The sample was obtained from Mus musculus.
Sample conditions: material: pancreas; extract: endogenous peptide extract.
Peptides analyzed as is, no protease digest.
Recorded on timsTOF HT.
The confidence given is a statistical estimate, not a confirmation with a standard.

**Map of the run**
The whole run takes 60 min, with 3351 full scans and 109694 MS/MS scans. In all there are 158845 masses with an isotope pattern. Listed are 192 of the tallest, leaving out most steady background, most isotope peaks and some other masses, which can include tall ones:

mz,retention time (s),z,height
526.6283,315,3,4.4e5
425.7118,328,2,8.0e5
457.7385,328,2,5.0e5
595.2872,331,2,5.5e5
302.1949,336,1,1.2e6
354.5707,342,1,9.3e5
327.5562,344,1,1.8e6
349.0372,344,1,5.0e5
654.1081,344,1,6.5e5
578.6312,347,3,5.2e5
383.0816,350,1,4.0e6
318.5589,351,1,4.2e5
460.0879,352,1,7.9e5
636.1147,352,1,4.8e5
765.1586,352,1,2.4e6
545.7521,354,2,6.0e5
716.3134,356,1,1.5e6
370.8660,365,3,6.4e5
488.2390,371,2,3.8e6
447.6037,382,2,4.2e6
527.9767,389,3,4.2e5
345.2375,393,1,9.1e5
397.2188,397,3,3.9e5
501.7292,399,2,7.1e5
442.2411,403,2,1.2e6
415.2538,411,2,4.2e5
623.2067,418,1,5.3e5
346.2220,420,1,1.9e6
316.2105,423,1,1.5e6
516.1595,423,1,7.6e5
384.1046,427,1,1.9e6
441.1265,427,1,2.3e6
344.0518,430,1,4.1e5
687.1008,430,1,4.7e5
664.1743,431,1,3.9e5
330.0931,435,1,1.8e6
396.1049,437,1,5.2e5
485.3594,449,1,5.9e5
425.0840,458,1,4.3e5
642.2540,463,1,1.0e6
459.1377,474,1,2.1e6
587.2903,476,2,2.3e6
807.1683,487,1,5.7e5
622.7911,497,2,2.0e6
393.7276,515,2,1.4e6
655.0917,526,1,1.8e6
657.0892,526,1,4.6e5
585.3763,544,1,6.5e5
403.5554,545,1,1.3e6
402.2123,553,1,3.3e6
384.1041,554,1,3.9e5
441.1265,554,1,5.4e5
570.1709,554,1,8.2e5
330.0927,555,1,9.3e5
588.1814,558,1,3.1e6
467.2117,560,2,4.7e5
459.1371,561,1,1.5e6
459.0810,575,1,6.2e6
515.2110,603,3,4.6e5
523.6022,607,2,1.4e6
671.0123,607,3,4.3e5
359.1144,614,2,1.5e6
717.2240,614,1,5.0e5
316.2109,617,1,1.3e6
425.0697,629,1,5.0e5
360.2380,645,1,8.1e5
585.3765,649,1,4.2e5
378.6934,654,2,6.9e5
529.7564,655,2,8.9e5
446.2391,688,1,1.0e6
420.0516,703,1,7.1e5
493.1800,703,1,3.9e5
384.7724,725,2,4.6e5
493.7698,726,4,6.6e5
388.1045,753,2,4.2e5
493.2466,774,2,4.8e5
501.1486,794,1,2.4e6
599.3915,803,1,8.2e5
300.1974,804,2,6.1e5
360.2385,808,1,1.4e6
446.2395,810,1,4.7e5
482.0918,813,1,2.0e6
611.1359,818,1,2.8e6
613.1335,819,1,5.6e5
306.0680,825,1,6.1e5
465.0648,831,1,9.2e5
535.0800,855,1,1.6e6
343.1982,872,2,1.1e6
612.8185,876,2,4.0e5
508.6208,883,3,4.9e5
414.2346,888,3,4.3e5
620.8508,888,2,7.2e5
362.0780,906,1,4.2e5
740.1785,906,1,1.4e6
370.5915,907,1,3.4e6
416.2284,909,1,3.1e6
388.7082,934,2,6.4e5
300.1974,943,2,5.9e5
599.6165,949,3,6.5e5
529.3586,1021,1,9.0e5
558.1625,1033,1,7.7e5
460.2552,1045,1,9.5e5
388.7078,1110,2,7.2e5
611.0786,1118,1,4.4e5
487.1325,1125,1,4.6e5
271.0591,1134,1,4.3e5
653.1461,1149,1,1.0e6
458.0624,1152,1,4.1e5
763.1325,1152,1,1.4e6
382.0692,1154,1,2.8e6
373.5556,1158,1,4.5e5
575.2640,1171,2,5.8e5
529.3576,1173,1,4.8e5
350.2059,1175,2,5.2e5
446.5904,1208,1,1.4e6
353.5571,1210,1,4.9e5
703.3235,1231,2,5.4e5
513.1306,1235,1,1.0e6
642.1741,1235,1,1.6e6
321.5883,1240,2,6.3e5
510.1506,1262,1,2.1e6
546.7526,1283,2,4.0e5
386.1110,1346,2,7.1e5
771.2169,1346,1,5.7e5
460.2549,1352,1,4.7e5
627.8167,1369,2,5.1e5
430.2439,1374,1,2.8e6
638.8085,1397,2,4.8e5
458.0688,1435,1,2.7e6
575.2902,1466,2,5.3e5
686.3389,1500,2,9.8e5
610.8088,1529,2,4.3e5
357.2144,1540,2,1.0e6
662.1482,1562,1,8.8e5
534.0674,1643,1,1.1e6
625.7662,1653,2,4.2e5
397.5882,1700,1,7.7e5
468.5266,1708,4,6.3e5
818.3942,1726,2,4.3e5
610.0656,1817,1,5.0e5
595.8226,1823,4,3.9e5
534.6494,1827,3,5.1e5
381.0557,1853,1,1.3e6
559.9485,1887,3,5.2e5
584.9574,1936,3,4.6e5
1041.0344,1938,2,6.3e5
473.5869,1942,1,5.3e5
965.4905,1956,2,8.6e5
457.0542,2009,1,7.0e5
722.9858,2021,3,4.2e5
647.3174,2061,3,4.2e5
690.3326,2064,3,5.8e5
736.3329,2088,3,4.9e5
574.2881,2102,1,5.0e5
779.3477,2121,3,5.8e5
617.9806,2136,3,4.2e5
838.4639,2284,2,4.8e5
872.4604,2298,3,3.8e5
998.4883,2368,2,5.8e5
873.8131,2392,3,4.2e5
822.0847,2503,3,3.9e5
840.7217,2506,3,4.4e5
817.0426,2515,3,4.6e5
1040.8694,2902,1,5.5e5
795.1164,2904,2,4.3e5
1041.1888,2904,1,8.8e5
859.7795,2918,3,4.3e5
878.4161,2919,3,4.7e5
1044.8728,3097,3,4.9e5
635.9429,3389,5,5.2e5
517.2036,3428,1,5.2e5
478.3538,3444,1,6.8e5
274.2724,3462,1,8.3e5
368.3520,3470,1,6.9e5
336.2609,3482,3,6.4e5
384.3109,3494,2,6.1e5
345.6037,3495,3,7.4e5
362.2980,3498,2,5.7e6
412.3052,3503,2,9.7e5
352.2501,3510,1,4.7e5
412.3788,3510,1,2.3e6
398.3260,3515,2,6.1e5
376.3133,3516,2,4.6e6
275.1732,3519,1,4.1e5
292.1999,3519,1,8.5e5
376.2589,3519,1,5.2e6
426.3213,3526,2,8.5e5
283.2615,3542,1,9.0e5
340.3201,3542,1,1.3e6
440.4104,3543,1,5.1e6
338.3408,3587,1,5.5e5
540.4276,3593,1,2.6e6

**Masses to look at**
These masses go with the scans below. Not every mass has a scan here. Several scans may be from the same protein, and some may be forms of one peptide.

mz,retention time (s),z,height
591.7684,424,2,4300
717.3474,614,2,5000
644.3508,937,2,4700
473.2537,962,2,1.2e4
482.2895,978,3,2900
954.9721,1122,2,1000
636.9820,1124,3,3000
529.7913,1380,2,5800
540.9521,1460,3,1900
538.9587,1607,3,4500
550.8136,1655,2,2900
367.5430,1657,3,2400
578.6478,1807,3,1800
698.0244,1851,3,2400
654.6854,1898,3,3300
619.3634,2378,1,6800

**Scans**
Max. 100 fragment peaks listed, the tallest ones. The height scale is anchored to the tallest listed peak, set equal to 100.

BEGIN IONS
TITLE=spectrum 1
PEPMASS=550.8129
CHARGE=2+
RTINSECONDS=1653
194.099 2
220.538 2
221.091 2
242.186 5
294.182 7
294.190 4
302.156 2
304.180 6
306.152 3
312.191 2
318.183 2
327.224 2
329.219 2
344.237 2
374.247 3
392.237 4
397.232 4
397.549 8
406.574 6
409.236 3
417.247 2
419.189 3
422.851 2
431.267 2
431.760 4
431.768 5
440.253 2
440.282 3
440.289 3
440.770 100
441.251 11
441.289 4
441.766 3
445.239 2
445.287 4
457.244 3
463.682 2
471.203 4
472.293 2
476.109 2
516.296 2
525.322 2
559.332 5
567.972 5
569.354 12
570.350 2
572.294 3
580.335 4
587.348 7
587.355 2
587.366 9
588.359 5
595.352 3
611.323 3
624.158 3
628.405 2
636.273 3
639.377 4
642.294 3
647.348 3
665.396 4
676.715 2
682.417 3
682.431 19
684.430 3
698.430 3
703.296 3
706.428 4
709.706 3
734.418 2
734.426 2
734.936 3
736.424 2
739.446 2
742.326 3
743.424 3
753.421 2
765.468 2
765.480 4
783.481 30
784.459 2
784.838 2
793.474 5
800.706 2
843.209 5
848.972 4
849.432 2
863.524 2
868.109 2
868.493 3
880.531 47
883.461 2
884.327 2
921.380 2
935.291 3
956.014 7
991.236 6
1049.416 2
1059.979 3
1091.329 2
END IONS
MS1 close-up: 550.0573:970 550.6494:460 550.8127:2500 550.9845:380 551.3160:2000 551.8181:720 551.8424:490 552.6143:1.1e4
Suggested sequence: GYPTIKFFK
Match confidence: 90%
Lower-ranked matches: GYPTLKFFK (prob. 5%)
Mass alone cannot separate the I and L versions.
What each peak is (first sequence): 221.091 (b2), 242.186 (int. IK), 294.182 (y2), 312.191 (int. PTI), 392.237 (y6++), 419.189 (b4), 431.760 (y7-H2O++), 440.289 (int. PTIK), 440.770 (y7++), 441.251 (y3), 569.354 (y4), 587.355 (int. PTIKF), 665.396 (y5-NH3), 682.431 (y5), 734.426 (int. PTIKFF), 765.468 (y6-H2O), 783.481 (y6), 880.531 (y7)

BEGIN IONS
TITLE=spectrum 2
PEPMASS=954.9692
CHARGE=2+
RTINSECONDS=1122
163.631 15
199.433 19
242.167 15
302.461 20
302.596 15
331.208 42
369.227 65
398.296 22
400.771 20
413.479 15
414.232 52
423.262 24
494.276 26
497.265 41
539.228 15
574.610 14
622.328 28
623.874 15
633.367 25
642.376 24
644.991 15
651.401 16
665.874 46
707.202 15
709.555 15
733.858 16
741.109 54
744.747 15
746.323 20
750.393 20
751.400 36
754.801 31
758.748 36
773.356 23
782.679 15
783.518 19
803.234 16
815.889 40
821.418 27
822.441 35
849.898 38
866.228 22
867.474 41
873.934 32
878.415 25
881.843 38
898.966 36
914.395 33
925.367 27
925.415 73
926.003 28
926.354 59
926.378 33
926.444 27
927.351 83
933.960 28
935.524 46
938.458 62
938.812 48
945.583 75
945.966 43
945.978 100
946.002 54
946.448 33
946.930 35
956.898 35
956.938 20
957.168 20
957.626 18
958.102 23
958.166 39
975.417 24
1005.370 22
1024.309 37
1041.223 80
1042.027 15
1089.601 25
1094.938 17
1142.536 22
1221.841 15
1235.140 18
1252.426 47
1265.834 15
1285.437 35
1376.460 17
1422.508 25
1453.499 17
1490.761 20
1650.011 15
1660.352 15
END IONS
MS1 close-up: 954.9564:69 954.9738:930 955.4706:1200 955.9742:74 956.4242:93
Suggested sequence: KVDATEESDLAQQYGVR
Match confidence: 90%
What each peak is: 331.208 (y3), 414.232 (b4), 494.276 (y4), 497.265 (b5-H2O), 622.328 (y5), 750.393 (y6), 773.356 (b7), 821.418 (y7), 945.966 (prec-H2O++), 946.448 (prec-NH3++), 975.417 (b9), 1142.536 (b11-NH3)

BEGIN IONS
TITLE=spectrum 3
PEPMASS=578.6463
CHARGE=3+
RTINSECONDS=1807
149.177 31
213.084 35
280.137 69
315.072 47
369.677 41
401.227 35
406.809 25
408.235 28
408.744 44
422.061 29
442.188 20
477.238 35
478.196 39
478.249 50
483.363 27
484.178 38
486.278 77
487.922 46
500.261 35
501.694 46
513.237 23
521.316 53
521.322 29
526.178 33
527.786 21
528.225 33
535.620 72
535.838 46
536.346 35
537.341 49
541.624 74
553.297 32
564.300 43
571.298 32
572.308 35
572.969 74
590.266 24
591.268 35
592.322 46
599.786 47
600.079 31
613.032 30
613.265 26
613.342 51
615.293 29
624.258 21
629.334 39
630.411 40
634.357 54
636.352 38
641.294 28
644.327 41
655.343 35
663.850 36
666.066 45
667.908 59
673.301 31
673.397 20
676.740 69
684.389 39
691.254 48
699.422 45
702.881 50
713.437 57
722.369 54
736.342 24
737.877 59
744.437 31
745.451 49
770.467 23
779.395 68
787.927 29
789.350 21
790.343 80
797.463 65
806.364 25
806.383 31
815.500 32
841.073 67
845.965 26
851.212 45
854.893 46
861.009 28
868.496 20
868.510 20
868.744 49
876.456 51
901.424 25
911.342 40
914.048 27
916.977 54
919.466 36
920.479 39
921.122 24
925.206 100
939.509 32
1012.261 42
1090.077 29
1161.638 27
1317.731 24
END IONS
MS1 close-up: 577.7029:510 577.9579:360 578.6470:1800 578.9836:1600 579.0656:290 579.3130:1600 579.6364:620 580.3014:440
Suggested sequence: KSNFEEALAAHKYLL
Match confidence: 90%
What each peak is: 408.235 (y7++), 477.238 (b4), 536.346 (y4), 572.969 (prec-NH3+++), 591.268 (b11-NH3++), 599.786 (b11++), 629.334 (y11++), 655.343 (b12-NH3++), 663.850 (b12++), 673.397 (y5), 702.881 (y12++), 744.437 (y6), 789.350 (b7-NH3), 806.364 (b7), 901.424 (b8-H2O), 919.466 (b8)

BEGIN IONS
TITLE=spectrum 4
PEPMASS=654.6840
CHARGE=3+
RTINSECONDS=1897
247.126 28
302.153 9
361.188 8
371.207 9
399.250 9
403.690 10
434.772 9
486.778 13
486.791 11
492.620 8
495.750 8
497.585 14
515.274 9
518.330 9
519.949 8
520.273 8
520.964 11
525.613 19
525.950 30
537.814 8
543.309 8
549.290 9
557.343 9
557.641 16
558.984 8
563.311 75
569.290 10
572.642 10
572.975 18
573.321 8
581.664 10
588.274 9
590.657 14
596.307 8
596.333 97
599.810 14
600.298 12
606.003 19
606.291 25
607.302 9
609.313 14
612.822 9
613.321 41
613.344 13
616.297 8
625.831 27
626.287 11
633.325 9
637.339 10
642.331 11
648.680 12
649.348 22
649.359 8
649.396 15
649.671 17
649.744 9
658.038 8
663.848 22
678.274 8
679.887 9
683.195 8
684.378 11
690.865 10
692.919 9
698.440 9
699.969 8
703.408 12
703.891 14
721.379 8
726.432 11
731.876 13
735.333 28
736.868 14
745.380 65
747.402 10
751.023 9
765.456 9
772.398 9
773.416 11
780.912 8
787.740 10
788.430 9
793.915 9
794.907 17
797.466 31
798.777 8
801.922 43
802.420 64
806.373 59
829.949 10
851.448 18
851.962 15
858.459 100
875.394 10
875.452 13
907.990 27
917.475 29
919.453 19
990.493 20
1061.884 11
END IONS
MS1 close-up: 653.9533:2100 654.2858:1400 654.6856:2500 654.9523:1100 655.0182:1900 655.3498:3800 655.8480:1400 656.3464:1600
Compared with scan 3, this peptide measures about 228.11 Da heavier. Shared peaks include scan 3's b7, b8 and b12++.
Suggested sequence: KSNFEEALAAHKYLLVE
Match confidence: 99%
What each peak is: 247.126 (y2), 403.690 (b7++), 486.778 (y8++), 495.750 (b9++), 588.274 (b5-H2O), 606.291 (b5), 648.680 (prec-H2O+++), 663.848 (b12++), 735.333 (b6), 736.868 (b13-NH3++), 745.380 (b13++), 801.922 (b14++), 802.420 (b14++ M+1), 806.373 (b7), 858.459 (b15++), 907.990 (b16++), 917.475 (y16++), 919.453 (b8), 990.493 (b9)

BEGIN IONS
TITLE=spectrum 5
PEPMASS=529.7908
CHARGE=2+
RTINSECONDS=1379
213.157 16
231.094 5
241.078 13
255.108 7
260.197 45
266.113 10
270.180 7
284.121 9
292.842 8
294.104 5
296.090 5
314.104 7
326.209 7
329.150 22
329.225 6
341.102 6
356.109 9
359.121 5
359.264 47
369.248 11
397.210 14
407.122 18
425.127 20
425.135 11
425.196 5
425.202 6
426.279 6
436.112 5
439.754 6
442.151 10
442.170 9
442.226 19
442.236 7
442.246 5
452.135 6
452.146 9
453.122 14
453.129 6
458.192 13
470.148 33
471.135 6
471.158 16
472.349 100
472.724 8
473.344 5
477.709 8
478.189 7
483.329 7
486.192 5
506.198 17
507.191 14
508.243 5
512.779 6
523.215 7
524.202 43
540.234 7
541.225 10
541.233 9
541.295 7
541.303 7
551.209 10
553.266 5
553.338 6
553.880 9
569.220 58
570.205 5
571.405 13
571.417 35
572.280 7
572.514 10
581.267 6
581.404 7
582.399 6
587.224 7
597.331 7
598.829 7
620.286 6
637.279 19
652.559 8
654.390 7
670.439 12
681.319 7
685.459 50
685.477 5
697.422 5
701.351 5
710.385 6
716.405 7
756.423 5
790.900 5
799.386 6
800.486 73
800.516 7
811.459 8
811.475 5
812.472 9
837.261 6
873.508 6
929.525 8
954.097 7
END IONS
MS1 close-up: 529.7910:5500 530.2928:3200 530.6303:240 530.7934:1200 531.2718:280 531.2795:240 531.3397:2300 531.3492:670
Suggested sequence: EEDNVLVLK
Match confidence: 99%
What each peak is: 231.094 (a2), 241.078 (b2-H2O), 260.197 (y2), 356.109 (b3-H2O), 359.121 (int. EDN), 359.264 (y3), 442.226 (int. DNVL), 470.148 (b4-H2O), 471.135 (b4-NH3), 472.349 (y4), 569.220 (b5-H2O), 570.205 (b5-NH3), 571.417 (y5), 587.224 (b5), 685.459 (y6), 799.386 (b7), 800.486 (y7), 929.525 (y8)

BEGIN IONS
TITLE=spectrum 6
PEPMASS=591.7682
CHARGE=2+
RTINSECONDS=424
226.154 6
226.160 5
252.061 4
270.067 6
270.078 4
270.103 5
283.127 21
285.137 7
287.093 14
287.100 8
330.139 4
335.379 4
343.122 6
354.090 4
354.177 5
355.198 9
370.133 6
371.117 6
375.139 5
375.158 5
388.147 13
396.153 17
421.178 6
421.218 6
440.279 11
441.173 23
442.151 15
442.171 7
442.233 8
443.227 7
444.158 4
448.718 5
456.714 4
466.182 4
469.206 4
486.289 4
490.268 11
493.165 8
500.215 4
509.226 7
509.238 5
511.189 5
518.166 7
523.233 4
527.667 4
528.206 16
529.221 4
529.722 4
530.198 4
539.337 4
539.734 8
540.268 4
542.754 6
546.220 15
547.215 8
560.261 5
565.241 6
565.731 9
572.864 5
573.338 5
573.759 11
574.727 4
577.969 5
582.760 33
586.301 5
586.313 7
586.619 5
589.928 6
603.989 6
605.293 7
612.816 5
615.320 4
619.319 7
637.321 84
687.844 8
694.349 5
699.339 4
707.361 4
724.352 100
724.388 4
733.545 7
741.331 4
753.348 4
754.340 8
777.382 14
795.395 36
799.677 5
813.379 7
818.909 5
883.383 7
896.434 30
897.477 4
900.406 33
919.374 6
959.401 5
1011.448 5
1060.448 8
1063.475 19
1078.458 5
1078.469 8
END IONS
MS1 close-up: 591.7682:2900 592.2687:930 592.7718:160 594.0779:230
Suggested sequence: NGDTASPKEYT
Match confidence: 99%
What each peak is: 226.154 (int. PK), 270.067 (b3-NH3), 283.127 (y2), 287.100 (b3), 355.198 (int. PKE), 370.133 (b4-H2O), 371.117 (b4-NH3), 388.147 (b4), 441.173 (b5-H2O), 442.151 (b5-NH3), 442.233 (int. SPKE), 448.718 (y8++), 523.233 (y4-NH3), 528.206 (b6-H2O), 540.268 (y4), 546.220 (b6), 582.760 (prec-H2O++), 619.319 (y5-H2O), 637.321 (y5), 724.352 (y6), 753.348 (b8-H2O), 754.340 (b8-NH3), 777.382 (y7-H2O), 795.395 (y7), 883.383 (b9-NH3), 896.434 (y8), 900.406 (b9), 1011.448 (y9), 1063.475 (b10)

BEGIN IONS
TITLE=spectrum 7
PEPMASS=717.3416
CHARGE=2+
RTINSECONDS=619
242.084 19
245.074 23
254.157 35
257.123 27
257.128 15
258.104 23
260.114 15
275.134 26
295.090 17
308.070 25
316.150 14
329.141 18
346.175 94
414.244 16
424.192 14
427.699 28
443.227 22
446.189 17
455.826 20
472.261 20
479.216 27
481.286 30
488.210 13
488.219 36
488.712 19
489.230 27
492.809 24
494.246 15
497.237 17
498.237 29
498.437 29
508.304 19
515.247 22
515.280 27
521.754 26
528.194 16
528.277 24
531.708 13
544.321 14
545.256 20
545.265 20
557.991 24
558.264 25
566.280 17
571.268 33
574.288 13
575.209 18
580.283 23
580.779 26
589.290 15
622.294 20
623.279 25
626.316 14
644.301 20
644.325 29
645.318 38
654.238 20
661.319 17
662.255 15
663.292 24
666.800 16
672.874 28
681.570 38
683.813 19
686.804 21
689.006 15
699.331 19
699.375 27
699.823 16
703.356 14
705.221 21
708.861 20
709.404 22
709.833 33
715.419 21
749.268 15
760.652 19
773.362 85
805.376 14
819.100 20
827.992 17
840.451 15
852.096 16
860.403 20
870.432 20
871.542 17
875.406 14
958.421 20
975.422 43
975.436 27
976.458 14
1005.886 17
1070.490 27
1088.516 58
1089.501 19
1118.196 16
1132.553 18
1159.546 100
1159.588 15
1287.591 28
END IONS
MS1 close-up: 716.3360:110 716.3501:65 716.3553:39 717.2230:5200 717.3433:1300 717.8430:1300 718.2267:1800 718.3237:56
Against scan 2, this peptide measures about 475.26 Da lighter. Recurring here: that scan's b7 and b9. Shifted by that mass: that scan's y6 to 275.134 (y2 here).
Suggested sequence: KVDATEESDLAQQ
Match confidence: 99%
What each peak is: 257.123 (y2-H2O), 258.104 (y2-NH3), 275.134 (y2), 316.150 (int. SDL), 329.141 (y3-NH3), 346.175 (y3), 479.216 (b9-H2O++), 488.219 (b9++), 515.280 (b5), 571.268 (b11-H2O++), 574.288 (y5), 580.283 (b11++), 626.316 (b6-H2O), 644.301 (b12++), 644.325 (b6), 661.319 (y6), 773.362 (b7), 860.403 (b8), 975.422 (b9), 1070.490 (b10-H2O), 1088.516 (b10), 1159.546 (b11), 1287.591 (b12)

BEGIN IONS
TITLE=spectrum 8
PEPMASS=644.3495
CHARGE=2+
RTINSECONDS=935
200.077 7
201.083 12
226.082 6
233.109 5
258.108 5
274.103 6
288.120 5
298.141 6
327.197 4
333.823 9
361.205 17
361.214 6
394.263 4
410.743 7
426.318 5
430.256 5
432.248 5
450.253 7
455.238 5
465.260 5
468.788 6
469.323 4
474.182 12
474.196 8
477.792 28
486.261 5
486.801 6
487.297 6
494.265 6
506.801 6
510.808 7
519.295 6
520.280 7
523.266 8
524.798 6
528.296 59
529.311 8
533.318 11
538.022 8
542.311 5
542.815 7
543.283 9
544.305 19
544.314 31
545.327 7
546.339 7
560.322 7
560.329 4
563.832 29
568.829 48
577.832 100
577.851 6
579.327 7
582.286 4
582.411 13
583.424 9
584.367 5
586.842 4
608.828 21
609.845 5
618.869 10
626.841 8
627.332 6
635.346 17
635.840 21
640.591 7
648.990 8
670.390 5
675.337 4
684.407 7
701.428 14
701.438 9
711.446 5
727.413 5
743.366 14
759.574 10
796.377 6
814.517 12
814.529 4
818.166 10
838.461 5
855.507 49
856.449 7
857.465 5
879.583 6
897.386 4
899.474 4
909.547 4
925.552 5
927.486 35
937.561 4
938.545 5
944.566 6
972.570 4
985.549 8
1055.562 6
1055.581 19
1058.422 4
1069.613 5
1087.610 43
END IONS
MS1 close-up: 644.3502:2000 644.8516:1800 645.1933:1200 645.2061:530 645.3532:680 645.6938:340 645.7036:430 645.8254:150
Suggested sequence: AEGSEIRLAKVD
Match confidence: 99%
What each peak is: 233.109 (y2), 258.108 (b3), 274.103 (int. EGS), 361.205 (y3), 432.248 (y4), 455.238 (b9-H2O++), 469.323 (int. RLAK), 474.182 (b5), 528.296 (b10++), 544.305 (y10++), 545.327 (y5), 577.832 (b11++), 608.828 (y11++), 635.346 (prec-H2O++), 635.840 (prec-NH3++), 684.407 (y6-NH3), 701.428 (y6), 743.366 (b7), 814.517 (y7), 856.449 (b8), 925.552 (y8-H2O), 927.486 (b9), 1055.581 (b10), 1087.610 (y10)

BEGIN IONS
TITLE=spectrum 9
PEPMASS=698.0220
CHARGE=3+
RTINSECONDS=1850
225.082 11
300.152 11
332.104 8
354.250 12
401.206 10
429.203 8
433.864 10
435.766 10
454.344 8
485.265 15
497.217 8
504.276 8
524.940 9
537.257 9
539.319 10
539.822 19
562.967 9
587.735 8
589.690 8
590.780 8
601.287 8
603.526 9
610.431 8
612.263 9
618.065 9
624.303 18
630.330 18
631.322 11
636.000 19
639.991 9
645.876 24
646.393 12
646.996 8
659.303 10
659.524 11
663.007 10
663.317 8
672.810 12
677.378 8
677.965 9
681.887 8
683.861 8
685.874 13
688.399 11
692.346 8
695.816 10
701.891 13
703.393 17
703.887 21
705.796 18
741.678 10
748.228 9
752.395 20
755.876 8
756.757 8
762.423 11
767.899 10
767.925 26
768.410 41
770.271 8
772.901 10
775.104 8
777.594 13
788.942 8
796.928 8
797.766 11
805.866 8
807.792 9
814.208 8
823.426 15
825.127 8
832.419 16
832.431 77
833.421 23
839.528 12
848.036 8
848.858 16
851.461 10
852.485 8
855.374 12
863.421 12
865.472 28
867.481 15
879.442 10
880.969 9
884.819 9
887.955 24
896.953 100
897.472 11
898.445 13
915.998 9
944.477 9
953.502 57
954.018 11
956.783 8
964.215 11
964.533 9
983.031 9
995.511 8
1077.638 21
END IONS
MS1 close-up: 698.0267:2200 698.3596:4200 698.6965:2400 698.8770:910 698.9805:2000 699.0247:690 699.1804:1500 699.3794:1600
Suggested sequence: DALEEEDNVLVLKKSNFE
Match confidence: 99%
What each peak is: 300.152 (b3), 401.206 (a4), 429.203 (b4), 539.319 (y9++), 624.303 (y5), 636.000 (y16+++), 645.876 (y11++), 692.346 (prec-NH3+++), 703.393 (y12++), 752.395 (y6), 767.899 (y13++), 823.426 (y14-H2O++), 832.431 (y14++), 865.472 (y7), 887.955 (y15-H2O++), 896.953 (y15++), 944.477 (y16-H2O++), 953.502 (y16++), 964.533 (y8), 1077.638 (y9)

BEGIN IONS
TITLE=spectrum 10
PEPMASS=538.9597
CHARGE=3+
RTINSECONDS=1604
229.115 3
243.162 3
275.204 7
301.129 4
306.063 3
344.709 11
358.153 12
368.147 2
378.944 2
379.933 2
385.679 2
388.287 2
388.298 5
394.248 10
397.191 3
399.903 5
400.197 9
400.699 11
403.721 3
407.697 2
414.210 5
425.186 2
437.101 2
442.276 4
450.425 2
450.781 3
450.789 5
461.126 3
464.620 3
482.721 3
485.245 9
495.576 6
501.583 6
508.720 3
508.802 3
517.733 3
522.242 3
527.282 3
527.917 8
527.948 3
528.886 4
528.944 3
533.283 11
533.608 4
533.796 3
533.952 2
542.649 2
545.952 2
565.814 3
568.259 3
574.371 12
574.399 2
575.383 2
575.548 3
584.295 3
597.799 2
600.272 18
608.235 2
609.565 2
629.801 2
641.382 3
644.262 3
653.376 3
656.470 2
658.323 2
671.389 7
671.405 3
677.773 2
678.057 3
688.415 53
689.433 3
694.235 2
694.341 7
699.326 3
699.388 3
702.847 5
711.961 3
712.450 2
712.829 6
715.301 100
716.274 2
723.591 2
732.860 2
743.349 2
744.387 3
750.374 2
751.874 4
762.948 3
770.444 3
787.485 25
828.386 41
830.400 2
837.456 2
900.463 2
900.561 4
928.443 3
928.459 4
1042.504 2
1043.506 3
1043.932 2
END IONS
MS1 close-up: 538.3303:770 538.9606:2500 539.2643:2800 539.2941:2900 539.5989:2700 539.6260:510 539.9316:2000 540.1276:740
Suggested sequence: AGREADDIVNWLKK
Match confidence: 99%
What each peak is: 275.204 (y2), 301.129 (int. NW), 344.709 (y5++), 358.153 (b7++), 388.287 (y3), 394.248 (y6++), 400.197 (int. VNW), 414.210 (b4), 442.276 (y7-NH3++), 450.789 (y7++), 485.245 (b5), 533.283 (prec-NH3+++), 565.814 (y9++), 574.371 (y4), 600.272 (b6), 671.389 (y5-NH3), 688.415 (y5), 715.301 (b7), 770.444 (y6-NH3), 787.485 (y6), 828.386 (b8), 900.561 (y7)

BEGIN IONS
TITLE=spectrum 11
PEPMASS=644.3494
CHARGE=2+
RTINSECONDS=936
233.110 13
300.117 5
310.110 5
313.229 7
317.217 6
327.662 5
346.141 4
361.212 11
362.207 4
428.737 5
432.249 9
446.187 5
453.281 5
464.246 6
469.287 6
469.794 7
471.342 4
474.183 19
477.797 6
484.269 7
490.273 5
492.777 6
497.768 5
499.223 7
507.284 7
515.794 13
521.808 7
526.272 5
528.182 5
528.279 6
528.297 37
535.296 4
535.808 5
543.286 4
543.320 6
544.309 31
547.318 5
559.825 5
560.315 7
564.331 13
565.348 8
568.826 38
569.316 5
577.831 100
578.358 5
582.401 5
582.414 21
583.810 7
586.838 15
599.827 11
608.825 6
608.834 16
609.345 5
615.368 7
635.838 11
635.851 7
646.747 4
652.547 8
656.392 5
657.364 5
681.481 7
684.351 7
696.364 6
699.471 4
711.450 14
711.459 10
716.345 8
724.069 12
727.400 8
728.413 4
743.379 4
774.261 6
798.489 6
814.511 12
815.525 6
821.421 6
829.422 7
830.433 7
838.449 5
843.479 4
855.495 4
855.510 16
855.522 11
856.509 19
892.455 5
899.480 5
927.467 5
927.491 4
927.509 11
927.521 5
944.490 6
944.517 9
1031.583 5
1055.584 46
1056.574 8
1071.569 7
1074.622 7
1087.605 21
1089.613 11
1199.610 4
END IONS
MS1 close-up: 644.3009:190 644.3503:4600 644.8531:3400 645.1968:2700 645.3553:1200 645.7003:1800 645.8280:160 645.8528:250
Same precursor as scan 8 and at about the same time. The peaks in common include that scan's b11++, y2, y3, y4, y7, y10, y10++ and y11++.
Suggested sequence: AEGSEIRLAKVD
Match confidence: 99%
What each peak is: 233.110 (y2), 361.212 (y3), 428.737 (b8++), 432.249 (y4), 446.187 (a5), 464.246 (b9++), 474.183 (b5), 507.284 (y9-NH3++), 515.794 (y9++), 528.297 (b10++), 535.296 (y10-H2O++), 544.309 (y10++), 568.826 (b11-H2O++), 569.316 (b11-NH3++), 577.831 (b11++), 599.827 (y11-H2O++), 608.834 (y11++), 635.838 (prec-NH3++), 743.379 (b7), 814.511 (y7), 838.449 (b8-H2O), 927.491 (b9), 1055.584 (b10), 1087.605 (y10), 1199.610 (y11-NH3)

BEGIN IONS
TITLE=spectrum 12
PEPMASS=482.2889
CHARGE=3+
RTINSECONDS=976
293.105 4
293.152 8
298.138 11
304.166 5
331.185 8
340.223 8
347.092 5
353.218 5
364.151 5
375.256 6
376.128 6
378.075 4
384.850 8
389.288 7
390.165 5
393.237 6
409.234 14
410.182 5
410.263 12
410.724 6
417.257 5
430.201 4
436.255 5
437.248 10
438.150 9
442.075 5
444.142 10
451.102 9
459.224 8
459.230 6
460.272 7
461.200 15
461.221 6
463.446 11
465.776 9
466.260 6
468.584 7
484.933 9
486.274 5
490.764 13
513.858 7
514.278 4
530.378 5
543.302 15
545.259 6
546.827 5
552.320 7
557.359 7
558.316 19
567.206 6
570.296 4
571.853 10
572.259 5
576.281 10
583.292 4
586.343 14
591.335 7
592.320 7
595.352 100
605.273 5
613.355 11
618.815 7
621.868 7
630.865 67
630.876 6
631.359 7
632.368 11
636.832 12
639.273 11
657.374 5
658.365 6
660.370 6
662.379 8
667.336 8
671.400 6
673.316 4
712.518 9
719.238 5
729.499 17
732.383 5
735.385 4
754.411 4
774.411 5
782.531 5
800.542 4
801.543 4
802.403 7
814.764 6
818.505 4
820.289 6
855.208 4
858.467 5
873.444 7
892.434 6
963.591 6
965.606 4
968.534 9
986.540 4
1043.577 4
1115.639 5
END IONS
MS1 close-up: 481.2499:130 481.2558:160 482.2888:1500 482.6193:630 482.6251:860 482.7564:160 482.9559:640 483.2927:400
Suggested sequence: ALAPEYAKAAAKLK
Match confidence: 99%
What each peak is: 298.138 (int. APE), 353.218 (b4), 364.151 (int. EYA), 390.165 (int. PEY), 461.200 (int. APEY), 546.827 (y10++), 586.343 (y11-H2O++), 595.352 (y11++), 621.868 (y12-H2O++), 630.865 (y12++), 729.499 (y7), 800.542 (y8), 963.591 (y9), 968.534 (b10-H2O), 986.540 (b10)

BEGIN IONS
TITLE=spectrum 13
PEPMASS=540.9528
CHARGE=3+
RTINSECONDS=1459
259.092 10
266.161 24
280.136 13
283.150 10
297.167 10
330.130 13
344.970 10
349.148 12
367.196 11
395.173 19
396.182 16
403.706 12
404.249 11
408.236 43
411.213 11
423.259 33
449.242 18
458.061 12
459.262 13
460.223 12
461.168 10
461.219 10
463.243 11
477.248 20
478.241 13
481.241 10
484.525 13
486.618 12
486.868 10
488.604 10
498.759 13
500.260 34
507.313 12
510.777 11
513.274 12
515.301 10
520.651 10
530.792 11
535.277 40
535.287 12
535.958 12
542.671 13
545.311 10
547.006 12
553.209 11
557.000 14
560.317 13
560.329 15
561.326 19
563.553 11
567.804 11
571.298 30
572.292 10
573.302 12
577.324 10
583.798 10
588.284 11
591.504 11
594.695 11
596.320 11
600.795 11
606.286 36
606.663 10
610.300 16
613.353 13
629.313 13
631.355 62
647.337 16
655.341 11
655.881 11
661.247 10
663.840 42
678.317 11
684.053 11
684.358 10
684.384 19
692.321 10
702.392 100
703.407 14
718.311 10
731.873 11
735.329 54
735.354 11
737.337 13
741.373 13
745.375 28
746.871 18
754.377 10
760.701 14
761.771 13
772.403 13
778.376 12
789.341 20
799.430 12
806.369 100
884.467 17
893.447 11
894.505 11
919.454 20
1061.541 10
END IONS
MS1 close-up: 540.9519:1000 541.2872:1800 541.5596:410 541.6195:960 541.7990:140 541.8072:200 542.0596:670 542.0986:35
Compared with scan 3, this peptide measures about 113.08 Da lighter. Recurring here: that scan's b4, b7, b8 and b12++. Shifted by that mass: scan 3's y4 to 423.259 (y3 here), y5 to 560.317 (y4 here), y6 to 631.355 (y5 here).
Suggested sequence: KSNFEEALAAHKYL
Match confidence: 99%
What each peak is: 259.092 (int. EE), 266.161 (int. HK), 330.130 (int. EEA), 349.148 (int. SNF), 395.173 (b7-NH3++), 408.236 (y7++), 423.259 (y3), 460.223 (b8++), 477.248 (b4), 500.260 (int. AHKY), 535.277 (prec-NH3+++), 560.317 (y4), 588.284 (b5-H2O), 606.286 (b5), 631.355 (y5), 655.341 (b12-NH3++), 663.840 (b12++), 702.392 (y6), 718.311 (b6-NH3), 735.329 (b6), 745.375 (b13++), 746.871 (y13++), 778.376 (a7), 789.341 (b7-NH3), 806.369 (b7), 919.454 (b8), 1061.541 (b10)

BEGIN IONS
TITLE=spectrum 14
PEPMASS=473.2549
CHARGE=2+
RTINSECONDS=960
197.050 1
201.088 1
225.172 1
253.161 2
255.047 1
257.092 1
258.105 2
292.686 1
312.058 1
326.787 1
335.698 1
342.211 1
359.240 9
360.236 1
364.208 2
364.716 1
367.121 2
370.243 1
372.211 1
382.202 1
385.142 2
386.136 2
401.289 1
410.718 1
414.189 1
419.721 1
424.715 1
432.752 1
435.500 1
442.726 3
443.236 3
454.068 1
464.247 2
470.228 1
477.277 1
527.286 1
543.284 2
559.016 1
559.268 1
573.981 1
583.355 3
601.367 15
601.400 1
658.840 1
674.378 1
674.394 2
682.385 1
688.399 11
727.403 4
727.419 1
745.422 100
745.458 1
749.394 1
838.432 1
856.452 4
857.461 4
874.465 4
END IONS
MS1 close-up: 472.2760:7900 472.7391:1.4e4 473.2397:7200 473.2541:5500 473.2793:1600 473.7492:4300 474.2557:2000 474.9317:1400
Against scan 8, the neutral mass is about 342.19 Da lighter. Shared peaks include that scan's b3 and b8. Shifted by that mass: scan 8's y6 to 359.240 (y3 here), y10 to 745.422 (y7 here).
Suggested sequence: AEGSEIRLA
Match confidence: 99%
What each peak is: 201.088 (b2), 258.105 (b3), 335.698 (y6-H2O++), 342.211 (y3-NH3), 359.240 (y3), 364.208 (y7-H2O++), 419.721 (b8-H2O++), 464.247 (prec-H2O++), 583.355 (y5-H2O), 601.367 (y5), 688.399 (y6), 745.422 (y7), 856.452 (b8), 857.461 (b8 M+1), 874.465 (y8)

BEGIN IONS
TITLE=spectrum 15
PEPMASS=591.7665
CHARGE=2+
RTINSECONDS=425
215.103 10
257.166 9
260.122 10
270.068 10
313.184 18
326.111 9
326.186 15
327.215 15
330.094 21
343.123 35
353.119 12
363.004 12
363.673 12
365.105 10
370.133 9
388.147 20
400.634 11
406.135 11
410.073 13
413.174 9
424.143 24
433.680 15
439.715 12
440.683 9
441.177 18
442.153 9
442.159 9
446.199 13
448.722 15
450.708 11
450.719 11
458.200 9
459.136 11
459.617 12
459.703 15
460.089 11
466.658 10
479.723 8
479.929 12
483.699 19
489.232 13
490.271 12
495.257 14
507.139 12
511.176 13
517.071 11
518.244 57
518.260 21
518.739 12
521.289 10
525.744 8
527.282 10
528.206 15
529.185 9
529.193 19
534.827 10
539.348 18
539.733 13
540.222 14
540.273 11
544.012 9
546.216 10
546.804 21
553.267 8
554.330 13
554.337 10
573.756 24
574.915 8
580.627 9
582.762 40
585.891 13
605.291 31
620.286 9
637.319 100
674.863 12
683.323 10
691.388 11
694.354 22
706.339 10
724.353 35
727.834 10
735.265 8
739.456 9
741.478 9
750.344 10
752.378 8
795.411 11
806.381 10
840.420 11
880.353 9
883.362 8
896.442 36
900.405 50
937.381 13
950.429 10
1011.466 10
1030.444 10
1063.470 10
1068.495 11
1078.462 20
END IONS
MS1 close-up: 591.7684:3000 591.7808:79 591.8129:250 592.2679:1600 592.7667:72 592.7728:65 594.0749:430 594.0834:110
The same precursor as scan 6 and at about the same time. Shared peaks include scan 6's b9, b10, y4, y5, y6, y8, y8++ and y9.
Suggested sequence: NGDTASPKEYT
Match confidence: 99%
What each peak is: 260.122 (int. TAS), 270.068 (b3-NH3), 370.133 (b4-H2O), 388.147 (b4), 439.715 (y8-H2O++), 441.177 (b5-H2O), 442.159 (b5-NH3), 448.722 (y8++), 450.708 (b9++), 518.260 (int. PKEY), 525.744 (y10-H2O++), 528.206 (b6-H2O), 529.185 (b6-NH3), 540.273 (y4), 546.216 (b6), 582.762 (prec-H2O++), 620.286 (y5-NH3), 637.319 (y5), 706.339 (y6-H2O), 724.353 (y6), 896.442 (y8), 900.405 (b9), 1011.466 (y9), 1063.470 (b10), 1068.495 (y10)

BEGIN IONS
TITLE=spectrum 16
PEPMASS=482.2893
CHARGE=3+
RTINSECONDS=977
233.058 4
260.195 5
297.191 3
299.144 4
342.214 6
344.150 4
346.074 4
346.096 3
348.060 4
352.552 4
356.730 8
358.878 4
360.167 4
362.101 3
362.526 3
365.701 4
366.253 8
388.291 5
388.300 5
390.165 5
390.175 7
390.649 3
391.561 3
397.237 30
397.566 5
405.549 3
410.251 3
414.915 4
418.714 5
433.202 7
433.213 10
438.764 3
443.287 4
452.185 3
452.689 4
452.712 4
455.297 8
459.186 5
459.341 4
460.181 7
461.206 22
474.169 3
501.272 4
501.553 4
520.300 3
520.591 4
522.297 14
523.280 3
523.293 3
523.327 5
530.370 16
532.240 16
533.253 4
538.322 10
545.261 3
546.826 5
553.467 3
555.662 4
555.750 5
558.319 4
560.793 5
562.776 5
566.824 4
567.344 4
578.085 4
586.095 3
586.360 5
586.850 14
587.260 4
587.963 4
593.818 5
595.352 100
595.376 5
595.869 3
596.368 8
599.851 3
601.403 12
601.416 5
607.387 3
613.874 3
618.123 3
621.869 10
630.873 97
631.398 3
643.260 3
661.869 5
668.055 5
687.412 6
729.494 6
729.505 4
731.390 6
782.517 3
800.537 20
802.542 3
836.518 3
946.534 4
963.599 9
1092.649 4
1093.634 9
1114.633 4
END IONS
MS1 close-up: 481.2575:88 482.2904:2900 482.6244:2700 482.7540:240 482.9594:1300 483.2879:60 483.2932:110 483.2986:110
The same precursor as scan 12 and at about the same time. The peaks in common include scan 12's y7, y8, y9, y10++, y11++ and y12++.
Suggested sequence: ALAPEYAKAAAKLK
Match confidence: 99%
What each peak is: 260.195 (y2), 342.214 (int. AKAA), 388.291 (y3), 390.165 (int. PEY), 397.237 (y11+++), 461.206 (int. APEY), 530.370 (y5), 538.322 (y10-NH3++), 546.826 (y10++), 595.352 (y11++), 601.403 (y6), 621.869 (y12-H2O++), 630.873 (y12++), 687.412 (y13++), 729.494 (y7), 800.537 (y8), 963.599 (y9), 1092.649 (y10)

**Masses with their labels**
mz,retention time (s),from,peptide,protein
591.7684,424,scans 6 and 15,NGDTASPKEYT,P4hb
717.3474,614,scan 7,KVDATEESDLAQQ,P4hb
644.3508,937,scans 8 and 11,AEGSEIRLAKVD,P4hb
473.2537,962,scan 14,AEGSEIRLA,P4hb
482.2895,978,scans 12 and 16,ALAPEYAKAAAKLK,P4hb
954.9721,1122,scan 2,KVDATEESDLAQQYGVR,P4hb
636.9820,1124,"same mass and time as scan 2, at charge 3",KVDATEESDLAQQYGVR,P4hb
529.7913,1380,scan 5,EEDNVLVLK,P4hb
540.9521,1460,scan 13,KSNFEEALAAHKYL,P4hb
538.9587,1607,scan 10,AGREADDIVNWLKK,P4hb
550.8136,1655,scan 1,GYPTIKFFK,P4hb (or a close relative)
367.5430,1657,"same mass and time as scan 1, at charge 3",GYPTIKFFK,P4hb (or a close relative)
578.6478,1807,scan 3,KSNFEEALAAHKYLL,P4hb
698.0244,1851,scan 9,DALEEEDNVLVLKKSNFE,P4hb
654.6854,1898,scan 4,KSNFEEALAAHKYLLVE,P4hb
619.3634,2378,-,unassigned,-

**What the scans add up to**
- Scans 1, 2, 3, 4, 5, 6, 7, 8, 9, 10, 11, 12, 13, 14, 15 and 16: 13 peptides of Protein disulfide-isomerase (P4hb, P09103). These scans cover residues 20-49 and 60-133 of its 509 residues. 1 of the peptides could also come from a close relative.